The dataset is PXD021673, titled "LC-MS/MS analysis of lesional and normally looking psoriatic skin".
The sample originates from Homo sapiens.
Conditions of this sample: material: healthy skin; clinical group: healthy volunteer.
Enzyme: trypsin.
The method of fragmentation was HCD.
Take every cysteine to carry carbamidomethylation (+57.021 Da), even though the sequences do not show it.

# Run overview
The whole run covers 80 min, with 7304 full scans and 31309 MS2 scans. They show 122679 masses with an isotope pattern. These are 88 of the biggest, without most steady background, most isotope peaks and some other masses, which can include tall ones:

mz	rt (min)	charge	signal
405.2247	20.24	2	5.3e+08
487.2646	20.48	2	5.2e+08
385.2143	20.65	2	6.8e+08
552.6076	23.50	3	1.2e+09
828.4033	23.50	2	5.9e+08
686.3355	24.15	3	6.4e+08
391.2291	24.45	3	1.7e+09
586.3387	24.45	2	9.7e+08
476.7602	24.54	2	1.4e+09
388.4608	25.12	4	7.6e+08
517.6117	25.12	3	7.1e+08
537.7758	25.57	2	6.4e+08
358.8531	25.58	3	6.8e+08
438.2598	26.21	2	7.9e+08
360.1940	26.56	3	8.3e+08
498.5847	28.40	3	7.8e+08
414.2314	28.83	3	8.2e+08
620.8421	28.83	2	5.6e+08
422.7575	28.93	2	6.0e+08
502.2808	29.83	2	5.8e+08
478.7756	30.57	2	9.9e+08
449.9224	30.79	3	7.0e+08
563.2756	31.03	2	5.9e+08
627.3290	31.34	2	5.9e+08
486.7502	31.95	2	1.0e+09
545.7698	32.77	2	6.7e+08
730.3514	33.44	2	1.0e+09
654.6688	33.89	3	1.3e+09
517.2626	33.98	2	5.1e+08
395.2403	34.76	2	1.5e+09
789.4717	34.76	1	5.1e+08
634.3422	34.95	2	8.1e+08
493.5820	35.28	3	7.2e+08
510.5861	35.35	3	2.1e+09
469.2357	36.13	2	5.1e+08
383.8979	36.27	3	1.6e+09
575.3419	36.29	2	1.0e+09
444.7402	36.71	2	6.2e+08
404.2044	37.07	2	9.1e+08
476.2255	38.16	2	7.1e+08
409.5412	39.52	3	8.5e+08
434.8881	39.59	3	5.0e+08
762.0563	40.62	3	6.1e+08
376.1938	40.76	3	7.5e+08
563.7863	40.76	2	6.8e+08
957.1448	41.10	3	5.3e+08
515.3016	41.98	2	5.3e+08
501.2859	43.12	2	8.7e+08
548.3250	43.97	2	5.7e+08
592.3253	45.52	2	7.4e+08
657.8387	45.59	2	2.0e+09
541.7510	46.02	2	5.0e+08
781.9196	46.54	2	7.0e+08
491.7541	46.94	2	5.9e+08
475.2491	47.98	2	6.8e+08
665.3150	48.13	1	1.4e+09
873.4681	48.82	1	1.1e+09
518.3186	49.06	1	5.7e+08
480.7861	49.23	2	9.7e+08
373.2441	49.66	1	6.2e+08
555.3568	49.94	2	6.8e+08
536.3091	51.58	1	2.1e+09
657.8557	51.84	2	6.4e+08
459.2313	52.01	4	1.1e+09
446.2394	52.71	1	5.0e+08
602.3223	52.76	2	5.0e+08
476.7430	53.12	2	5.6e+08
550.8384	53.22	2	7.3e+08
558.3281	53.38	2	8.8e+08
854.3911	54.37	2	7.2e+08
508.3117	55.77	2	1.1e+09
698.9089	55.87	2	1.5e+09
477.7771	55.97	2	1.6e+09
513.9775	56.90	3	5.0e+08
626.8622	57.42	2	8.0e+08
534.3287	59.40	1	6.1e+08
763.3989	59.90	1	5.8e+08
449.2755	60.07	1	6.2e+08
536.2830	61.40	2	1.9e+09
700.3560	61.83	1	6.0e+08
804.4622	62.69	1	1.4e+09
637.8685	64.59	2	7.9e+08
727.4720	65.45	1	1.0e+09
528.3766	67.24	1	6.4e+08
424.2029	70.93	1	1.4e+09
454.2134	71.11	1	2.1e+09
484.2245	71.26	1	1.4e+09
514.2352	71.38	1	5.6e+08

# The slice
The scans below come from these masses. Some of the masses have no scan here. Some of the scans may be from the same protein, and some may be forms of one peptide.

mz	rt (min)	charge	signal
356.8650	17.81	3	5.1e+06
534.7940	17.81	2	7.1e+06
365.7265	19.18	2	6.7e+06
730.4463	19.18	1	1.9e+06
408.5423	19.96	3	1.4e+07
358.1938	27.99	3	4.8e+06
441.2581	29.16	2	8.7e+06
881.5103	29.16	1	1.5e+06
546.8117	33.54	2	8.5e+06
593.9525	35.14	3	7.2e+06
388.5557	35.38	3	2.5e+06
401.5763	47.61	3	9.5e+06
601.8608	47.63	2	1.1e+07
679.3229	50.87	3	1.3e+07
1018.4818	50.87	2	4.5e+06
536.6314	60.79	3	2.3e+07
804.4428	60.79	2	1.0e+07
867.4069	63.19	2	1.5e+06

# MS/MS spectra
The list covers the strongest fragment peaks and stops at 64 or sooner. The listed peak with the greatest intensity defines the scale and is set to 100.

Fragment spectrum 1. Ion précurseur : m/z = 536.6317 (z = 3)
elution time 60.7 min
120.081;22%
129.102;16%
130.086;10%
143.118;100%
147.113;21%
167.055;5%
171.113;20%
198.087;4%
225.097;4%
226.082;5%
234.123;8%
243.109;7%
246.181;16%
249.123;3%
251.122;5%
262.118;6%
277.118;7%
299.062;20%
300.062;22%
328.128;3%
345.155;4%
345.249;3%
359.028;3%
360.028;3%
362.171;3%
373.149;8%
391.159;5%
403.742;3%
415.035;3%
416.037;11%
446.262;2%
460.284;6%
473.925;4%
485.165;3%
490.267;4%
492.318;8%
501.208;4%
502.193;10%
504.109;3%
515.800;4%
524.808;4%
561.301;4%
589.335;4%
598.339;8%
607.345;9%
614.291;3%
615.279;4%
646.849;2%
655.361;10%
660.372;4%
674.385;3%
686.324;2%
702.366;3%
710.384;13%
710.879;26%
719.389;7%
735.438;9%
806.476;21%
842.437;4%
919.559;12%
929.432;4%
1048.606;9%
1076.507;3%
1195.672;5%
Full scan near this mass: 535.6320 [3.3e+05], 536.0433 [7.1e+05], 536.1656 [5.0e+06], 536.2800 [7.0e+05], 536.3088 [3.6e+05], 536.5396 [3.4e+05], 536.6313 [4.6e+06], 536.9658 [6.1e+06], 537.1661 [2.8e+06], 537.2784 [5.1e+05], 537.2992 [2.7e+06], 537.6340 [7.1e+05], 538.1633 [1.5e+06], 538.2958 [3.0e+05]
Peak labels:
143.118	a2
710.879	y12-NH3^2+
120.081	immonium F
806.476	y7
147.113	y1
171.113	b2
129.102	y1-H2O
246.181	y2
710.384	y12-H2O^2+
919.559	y8
130.086	y1-NH3
655.361	y11^2+
607.345	y5
1048.606	y9
735.438	y6
373.149	internal NFE-H2O
598.339	y10^2+
492.318	y4
234.123	internal NF-CO
719.389	y12^2+
243.109	internal QN
277.118	internal FE
262.118	internal NF
460.284	y8^2+
391.159	internal NFE
1195.672	y10
589.335	y5-H2O
524.808	y9^2+
490.267	internal KDFV
515.800	y9-H2O^2+
403.742	y7^2+
345.249	y3
362.171	internal DFV
249.123	internal FE-CO
646.849	y11-NH3^2+
Peptide candidates:
#1 GLQNFEIAKDFVVK	very high, 99%

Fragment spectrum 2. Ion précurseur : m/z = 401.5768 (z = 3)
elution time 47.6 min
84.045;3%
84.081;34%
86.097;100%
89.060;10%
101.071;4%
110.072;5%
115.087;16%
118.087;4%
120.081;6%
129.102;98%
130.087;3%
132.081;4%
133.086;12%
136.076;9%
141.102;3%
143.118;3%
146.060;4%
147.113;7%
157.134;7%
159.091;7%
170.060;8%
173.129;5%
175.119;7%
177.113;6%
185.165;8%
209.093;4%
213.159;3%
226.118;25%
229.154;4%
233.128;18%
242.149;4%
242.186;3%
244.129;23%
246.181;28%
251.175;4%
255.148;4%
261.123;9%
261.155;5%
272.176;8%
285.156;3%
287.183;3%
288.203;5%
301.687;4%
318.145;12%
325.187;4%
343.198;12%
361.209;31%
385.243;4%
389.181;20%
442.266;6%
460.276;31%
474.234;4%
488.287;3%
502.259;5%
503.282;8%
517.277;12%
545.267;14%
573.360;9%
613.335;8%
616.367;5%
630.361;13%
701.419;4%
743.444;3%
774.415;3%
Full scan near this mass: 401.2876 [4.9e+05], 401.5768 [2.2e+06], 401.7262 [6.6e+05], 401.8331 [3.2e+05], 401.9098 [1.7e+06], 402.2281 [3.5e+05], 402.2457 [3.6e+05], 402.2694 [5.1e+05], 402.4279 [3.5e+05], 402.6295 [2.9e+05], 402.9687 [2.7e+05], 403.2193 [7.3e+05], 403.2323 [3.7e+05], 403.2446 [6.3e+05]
Peak labels:
86.097	immonium L/I
84.081	immonium K-NH3
460.276	y4
361.209	y3
246.181	y2
389.181	internal PYGA
630.361	b6
318.145	internal PYG
343.198	y3-H2O
136.076	immonium Y
573.360	y5
613.335	b6-NH3
442.266	y4-H2O
118.087	y1
229.154	y2-NH3
242.149	internal GAL
701.419	y7
287.183	y5^2+
242.186	b2
743.444	b7
Peptide candidates:
#1 LKPYGALVDKV	very high, 98%

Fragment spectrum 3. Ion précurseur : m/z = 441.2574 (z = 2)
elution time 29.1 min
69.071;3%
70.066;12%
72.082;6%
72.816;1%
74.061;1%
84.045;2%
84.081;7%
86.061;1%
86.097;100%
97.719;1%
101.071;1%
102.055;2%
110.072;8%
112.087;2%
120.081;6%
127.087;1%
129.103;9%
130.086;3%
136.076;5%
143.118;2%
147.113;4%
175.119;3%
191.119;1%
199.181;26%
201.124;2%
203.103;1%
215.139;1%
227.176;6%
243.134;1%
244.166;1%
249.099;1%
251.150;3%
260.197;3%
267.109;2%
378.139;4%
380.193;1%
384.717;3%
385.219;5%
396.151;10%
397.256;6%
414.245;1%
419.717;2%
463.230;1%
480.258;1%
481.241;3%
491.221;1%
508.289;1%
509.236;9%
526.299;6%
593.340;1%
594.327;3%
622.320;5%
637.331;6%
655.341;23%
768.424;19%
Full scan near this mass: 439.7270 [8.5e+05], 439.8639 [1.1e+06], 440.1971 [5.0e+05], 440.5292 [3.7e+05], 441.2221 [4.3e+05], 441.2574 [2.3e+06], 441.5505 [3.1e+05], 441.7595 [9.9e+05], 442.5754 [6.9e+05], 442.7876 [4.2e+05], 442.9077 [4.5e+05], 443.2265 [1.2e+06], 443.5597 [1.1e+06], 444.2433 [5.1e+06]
Peak labels:
86.097	immonium L/I
199.181	a2
655.341	y5
768.424	y6
396.151	internal EEH
509.236	internal LEEH
129.103	y1-H2O
110.072	immonium H
84.081	immonium K-NH3
227.176	b2
397.256	y3
637.331	y5-H2O
526.299	y4
622.320	b5
147.113	y1
378.139	internal EEH-H2O
251.150	internal HL
130.086	y1-NH3
260.197	y2
594.327	a5
384.717	y6^2+
84.045	immonium E-H2O
267.109	internal EH
102.055	immonium E
215.139	internal LE-CO
508.289	y4-H2O
380.193	internal EHL
249.099	internal EH-H2O
243.134	internal LE
Peptide candidates:
#1 ILEEHLK	very high, 99%

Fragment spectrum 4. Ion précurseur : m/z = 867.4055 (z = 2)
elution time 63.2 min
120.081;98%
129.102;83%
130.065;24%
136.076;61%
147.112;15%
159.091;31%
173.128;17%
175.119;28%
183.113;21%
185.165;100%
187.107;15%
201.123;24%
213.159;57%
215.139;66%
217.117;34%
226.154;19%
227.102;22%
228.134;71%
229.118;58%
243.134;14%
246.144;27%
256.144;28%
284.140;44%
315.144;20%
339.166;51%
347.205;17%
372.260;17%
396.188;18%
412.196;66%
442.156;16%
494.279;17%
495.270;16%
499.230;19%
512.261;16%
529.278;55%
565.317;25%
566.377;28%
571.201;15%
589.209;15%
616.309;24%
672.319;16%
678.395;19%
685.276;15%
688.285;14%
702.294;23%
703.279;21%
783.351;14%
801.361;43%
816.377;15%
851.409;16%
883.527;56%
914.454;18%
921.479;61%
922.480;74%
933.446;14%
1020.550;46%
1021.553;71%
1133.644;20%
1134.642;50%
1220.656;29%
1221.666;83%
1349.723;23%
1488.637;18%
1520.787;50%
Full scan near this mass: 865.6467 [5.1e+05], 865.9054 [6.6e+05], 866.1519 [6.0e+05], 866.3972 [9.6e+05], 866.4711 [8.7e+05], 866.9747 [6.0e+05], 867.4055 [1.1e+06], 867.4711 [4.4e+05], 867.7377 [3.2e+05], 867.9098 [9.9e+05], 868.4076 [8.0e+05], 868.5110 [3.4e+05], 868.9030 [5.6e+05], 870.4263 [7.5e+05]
Peak labels:
185.165	a2
228.134	y2-H2O
412.196	internal PWQ
229.118	y2-NH3
213.159	b2
529.278	y4
801.361	b8
159.091	immonium W
246.144	y2
616.309	y5
499.230	internal SPWQ
914.454	b9
672.319	b7
933.446	y8
783.351	b8-H2O
Peptide candidates:
#1 IVEGSDAEIGM[Oxidation]SPWQV	high, 90%

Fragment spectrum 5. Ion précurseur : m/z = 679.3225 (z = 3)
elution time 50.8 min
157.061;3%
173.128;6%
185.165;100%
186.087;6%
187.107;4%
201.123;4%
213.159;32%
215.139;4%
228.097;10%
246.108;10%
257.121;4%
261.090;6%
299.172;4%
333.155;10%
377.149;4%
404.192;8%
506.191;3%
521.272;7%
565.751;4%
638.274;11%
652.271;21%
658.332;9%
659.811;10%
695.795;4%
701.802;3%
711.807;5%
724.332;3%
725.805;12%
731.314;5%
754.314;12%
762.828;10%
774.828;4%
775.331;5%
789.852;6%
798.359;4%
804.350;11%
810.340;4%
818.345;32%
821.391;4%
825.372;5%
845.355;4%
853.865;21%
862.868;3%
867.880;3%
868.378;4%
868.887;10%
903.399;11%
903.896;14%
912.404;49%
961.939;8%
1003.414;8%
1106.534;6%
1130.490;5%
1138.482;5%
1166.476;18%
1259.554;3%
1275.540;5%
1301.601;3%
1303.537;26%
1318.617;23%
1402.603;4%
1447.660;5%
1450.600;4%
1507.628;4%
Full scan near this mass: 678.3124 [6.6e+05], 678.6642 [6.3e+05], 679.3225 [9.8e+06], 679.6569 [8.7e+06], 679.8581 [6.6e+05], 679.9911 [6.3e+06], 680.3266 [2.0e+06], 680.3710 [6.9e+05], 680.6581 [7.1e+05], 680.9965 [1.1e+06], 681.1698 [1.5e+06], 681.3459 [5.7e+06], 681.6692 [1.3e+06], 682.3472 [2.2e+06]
Peak labels:
185.165	a2
912.404	y16^2+
213.159	b2
1318.617	y11
903.896	y16-NH3^2+
903.399	y16-H2O^2+
868.887	y15^2+
333.155	internal FGQ
246.108	internal SSA
659.811	y11^2+
228.097	internal SSA-H2O
658.332	y6
961.939	y17^2+
404.192	internal FGQA
521.272	y5
261.090	internal ME
186.087	internal GQ
789.852	y13^2+
1106.534	y9
825.372	y14^2+
1447.660	y12
377.149	internal SSAM
299.172	y3-H2O
187.107	internal VS
821.391	y7
1301.601	y11-NH3
724.332	y12^2+
Peptide candidates:
#1 IVSSAMEPDREYHFGQAV	very high, 99%

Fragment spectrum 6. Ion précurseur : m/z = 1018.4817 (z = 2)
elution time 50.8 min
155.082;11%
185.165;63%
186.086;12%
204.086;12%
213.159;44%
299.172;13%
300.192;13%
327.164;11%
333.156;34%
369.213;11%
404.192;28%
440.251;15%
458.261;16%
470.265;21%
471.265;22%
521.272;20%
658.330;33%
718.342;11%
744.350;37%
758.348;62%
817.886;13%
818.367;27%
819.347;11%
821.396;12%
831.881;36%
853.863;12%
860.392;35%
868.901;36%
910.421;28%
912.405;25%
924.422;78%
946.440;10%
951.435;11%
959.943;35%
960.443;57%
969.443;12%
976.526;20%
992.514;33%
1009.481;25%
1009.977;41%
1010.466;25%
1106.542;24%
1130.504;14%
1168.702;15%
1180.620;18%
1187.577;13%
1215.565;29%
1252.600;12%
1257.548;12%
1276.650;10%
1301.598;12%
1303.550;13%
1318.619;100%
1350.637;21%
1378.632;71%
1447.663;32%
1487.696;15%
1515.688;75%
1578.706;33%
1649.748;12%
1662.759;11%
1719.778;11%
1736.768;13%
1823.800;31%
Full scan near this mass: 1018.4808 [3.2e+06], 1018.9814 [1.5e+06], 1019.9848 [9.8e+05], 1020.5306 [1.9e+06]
The same neutral mass as scan 5, at another charge and at about the same time. Recurring here: scan 5's b2, y5, y6, y7, y9, y11, y12 and y16^2+.
Peak labels:
1318.619	y11
924.422	b16^2+
1515.688	b13
1378.632	b12
185.165	a2
758.348	b13^2+
960.443	b17^2+ 13C
213.159	b2
1009.977	p-NH3^2+
831.881	b14^2+
860.392	b15^2+
959.943	b17^2+
333.156	internal FGQ
658.330	y6
1578.706	y13
1447.663	y12
1823.800	y16
1215.565	b11
404.192	internal FGQA
912.405	y16^2+
1009.481	p-H2O^2+
1106.542	y9
1350.637	a12
521.272	y5
458.261	b5
1487.696	a13
440.251	b5-H2O
1736.768	y15
299.172	y3-H2O
300.192	b3
1187.577	a11
1301.598	y11-NH3
821.396	y7
1649.748	y14
186.086	internal GQ
369.213	b4-H2O
1662.759	b14
1719.778	b15
718.342	b7
951.435	b17-NH3^2+
Peptide candidates:
#1 IVSSAMEPDREYHFGQAV	very high, 99%

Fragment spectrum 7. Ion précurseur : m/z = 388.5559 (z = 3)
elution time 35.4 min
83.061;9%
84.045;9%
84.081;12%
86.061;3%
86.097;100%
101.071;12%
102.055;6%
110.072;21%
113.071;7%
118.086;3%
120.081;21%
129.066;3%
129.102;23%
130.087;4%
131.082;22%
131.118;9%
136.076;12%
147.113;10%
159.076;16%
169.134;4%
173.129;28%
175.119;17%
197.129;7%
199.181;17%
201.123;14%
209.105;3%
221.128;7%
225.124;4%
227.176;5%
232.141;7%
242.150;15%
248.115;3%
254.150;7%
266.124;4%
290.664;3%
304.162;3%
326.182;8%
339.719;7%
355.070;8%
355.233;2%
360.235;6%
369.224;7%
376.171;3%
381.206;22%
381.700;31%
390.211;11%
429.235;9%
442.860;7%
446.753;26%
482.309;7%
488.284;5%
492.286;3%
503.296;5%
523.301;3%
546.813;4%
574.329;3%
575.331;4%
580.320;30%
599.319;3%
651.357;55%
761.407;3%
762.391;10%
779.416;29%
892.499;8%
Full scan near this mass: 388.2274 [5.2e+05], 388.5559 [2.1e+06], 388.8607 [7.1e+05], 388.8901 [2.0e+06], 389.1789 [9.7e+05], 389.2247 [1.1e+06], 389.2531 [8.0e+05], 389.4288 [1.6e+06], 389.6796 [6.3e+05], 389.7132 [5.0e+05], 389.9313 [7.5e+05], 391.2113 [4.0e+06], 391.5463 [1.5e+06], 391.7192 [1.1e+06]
Peak labels:
86.097	immonium L/I
651.357	y6
381.700	y7-NH3^2+
580.320	y5
779.416	y7
173.129	internal SL-CO
446.753	y8^2+
131.082	a2
175.119	y1
199.181	internal LL-CO
159.076	b2
242.150	internal LQ
201.123	internal SL
136.076	immonium Y
84.081	immonium K-NH3
101.071	immonium Q
390.211	y7^2+
762.391	y7-NH3
84.045	immonium Q-NH3
892.499	y8
326.182	y6^2+
232.141	y2
254.150	b3-H2O
360.235	y3
503.296	y9^2+
227.176	internal LL
546.813	y10^2+
523.301	y4
290.664	y5^2+
129.066	internal AG
355.233	internal LLQ
Peptide candidates:
#1 ASLLQAGYKGR	very high, 99%

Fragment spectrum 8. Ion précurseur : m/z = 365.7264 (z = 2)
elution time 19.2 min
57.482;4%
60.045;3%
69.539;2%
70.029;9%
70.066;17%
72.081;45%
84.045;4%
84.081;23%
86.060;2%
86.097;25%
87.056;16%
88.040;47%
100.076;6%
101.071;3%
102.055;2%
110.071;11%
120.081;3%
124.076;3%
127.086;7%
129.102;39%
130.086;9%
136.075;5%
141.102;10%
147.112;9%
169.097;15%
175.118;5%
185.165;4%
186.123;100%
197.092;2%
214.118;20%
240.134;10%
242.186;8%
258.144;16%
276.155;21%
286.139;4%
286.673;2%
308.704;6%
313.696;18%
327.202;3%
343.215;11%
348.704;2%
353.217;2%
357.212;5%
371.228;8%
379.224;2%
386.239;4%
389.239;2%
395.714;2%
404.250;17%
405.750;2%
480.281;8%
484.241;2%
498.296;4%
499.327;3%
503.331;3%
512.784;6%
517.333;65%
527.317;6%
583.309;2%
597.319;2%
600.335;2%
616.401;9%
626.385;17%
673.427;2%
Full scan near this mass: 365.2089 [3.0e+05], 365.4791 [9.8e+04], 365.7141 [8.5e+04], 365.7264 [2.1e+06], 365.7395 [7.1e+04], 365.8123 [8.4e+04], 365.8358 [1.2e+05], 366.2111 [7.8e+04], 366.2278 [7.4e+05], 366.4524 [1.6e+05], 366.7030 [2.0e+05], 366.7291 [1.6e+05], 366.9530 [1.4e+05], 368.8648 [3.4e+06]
Peak labels:
186.123	a3
517.333	y4
72.081	immonium V
129.102	y1-H2O
86.097	immonium L/I
84.081	immonium K-NH3
276.155	y2
214.118	b3
404.250	y3
258.144	y2-H2O
87.056	a2
616.401	y5
147.112	y1
130.086	y1-NH3
242.186	internal IK
371.228	internal IKE
308.704	y5^2+
357.212	p-NH3^2+
386.239	y3-H2O
84.045	immonium E-H2O
499.327	y4-H2O
327.202	b4
673.427	y6
102.055	immonium E
353.217	internal IKE-H2O
Peptide candidates:
#1 GGVIKEK	very high, 99%

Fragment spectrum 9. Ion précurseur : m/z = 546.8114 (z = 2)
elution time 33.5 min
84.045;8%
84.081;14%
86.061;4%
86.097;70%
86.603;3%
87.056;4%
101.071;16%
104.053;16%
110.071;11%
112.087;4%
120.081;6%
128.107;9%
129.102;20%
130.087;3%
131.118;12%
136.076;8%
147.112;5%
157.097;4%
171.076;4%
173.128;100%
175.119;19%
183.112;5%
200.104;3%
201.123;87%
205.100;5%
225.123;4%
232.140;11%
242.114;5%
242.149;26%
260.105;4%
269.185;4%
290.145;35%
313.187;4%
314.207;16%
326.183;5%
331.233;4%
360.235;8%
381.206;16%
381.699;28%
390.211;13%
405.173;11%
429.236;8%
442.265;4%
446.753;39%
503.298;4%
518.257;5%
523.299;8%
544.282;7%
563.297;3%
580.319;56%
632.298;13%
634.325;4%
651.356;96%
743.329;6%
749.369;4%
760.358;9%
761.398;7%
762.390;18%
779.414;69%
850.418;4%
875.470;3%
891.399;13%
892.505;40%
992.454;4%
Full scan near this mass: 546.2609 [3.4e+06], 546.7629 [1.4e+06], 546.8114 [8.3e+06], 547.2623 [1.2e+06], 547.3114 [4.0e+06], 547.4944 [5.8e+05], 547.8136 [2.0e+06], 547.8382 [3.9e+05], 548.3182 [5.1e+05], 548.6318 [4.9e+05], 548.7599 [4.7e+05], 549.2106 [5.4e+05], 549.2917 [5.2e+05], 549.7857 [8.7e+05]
Against scan 7, the neutral mass is about 71.04 Da lighter. Shared peaks include scan 7's y5, y6, y6^2+, y7, y7^2+, y8, y8^2+ and y9^2+.
Peak labels:
173.128	a2
651.356	y6
201.123	b2
86.097	immonium L/I
779.414	y7
580.319	y5
892.505	y8
446.753	y8^2+
381.699	y7-NH3^2+
242.149	internal LQ
175.119	y1
762.390	y7-NH3
101.071	immonium Q
314.207	b3
84.081	immonium K-NH3
390.211	y7^2+
232.140	y2
136.076	immonium Y
84.045	immonium Q-NH3
360.235	y3
523.299	y4
326.183	y6^2+
183.112	b2-H2O
442.265	b4
112.087	immonium R-NH3
313.187	internal LQA
503.298	y9^2+
634.325	y6-NH3
875.470	y8-NH3
200.104	internal QA
563.297	y5-NH3
Peptide candidates:
#1 SLLQAGYKGR	very high, 99%

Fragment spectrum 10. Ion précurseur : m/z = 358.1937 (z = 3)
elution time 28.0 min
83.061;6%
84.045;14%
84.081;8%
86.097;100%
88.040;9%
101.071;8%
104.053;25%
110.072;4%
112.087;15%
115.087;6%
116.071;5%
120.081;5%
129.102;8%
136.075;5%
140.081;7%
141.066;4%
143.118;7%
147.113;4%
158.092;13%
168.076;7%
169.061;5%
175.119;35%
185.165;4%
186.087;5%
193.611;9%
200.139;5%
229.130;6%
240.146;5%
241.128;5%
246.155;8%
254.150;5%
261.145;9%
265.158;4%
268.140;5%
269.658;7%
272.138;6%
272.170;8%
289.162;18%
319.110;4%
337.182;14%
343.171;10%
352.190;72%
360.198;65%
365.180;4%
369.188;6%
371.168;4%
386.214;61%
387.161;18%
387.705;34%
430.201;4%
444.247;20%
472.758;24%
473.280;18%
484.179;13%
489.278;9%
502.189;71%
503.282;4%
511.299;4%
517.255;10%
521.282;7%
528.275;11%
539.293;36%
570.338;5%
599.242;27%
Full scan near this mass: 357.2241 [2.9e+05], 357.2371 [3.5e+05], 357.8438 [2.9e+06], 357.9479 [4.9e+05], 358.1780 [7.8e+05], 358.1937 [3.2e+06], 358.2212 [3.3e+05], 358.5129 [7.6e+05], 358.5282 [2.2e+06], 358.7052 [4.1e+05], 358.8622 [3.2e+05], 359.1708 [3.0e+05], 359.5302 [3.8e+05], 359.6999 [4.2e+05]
Peak labels:
86.097	immonium L/I
352.190	p-H2O^3+
386.214	y4
539.293	b5-NH3
175.119	y1
387.705	y7^2+
104.053	immonium M
472.758	y9^2+
444.247	y8^2+
289.162	y3
112.087	immonium R-NH3
84.045	immonium Q-NH3
337.182	y6^2+
158.092	a2
517.255	y5
193.611	y4^2+
101.071	a1
269.658	b5-H2O^2+
168.076	b2-H2O
369.188	y4-NH3
272.138	y3-NH3
186.087	b2
169.061	b2-NH3
Peptide candidates:
#1 QGLTRMPGGR	very high, 99%

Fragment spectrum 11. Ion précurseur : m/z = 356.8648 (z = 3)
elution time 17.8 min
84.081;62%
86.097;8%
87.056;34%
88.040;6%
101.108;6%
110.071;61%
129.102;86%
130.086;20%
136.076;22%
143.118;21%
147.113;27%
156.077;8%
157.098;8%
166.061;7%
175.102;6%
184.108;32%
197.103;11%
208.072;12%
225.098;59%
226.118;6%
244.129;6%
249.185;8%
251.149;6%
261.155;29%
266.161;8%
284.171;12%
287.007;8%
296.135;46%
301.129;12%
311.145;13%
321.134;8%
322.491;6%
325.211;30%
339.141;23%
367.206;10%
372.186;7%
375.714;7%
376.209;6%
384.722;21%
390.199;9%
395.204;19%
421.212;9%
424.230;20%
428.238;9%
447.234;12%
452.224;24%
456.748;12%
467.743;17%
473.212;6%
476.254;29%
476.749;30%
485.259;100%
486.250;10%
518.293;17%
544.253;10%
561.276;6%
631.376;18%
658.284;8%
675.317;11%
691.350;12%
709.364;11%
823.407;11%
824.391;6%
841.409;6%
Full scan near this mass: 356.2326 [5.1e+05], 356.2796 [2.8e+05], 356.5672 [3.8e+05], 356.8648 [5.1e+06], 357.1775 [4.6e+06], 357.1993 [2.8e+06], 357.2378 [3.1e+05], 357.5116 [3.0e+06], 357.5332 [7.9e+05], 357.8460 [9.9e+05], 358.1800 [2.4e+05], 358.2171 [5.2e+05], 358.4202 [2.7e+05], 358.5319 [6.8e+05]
Peak labels:
485.259	y9^2+
129.102	a2
84.081	immonium K-NH3
110.071	immonium H
225.098	internal SH
87.056	immonium N
476.749	y9-NH3^2+
476.254	y9-H2O^2+
261.155	y2
147.113	y1
339.141	internal GGSH
384.722	y6^2+
130.086	y1-NH3
395.204	internal GSHL
631.376	y5
518.293	y4
456.748	y8^2+
197.103	internal SH-CO
428.238	y7^2+
390.199	y3
157.098	b2
86.097	immonium L/I
372.186	y3-H2O
375.714	y6-H2O^2+
251.149	internal HL
244.129	y2-NH3
101.108	immonium K
376.209	y6-NH3^2+
Peptide candidates:
#1 VGGSHLKENK	very high, 99%

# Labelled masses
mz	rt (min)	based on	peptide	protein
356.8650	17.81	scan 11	VGGSHLKENK	COL6A1
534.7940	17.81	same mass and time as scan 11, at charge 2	VGGSHLKENK	COL6A1
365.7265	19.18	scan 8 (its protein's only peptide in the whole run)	GGVIKEK	NOP58 (rests on one peptide)
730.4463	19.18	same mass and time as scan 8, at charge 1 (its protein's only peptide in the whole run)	GGVIKEK	NOP58 (rests on one peptide)
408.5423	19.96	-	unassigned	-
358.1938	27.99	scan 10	QGLTRMPGGR	COL6A1
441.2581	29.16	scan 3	ILEEHLK	CFH
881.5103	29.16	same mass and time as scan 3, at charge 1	ILEEHLK	CFH
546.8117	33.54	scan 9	SLLQAGYKGR	F2
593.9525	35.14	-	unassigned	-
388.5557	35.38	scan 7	ASLLQAGYKGR	F2
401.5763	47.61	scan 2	LKPYGALVDKV	COL6A1
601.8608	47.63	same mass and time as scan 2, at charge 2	LKPYGALVDKV	COL6A1
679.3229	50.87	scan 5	IVSSAMEPDREYHFGQAV	CFH
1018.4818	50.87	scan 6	IVSSAMEPDREYHFGQAV	CFH
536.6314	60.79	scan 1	GLQNFEIAKDFVVK	COL6A1
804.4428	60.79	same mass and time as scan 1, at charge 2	GLQNFEIAKDFVVK	COL6A1
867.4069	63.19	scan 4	IVEGSDAEIGM[Oxidation]SPWQV	F2

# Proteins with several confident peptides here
- Scans 1, 2, 10 and 11: 4 peptides of Collagen alpha-1(VI) chain (COL6A1, P12109). These scans cover residues 52-62, 101-110, 142-151 and 627-640 of its 1028 residues.
- Scans 3, 5 and 6: 2 peptides of Complement factor H (CFH, P08603). These scans cover residues 157-174 and 760-766 of its 1231 residues.
- Scans 4, 7 and 9: 3 peptides of Prothrombin (F2, P00734). These scans cover residues 364-379 and 490-500 of its 622 residues.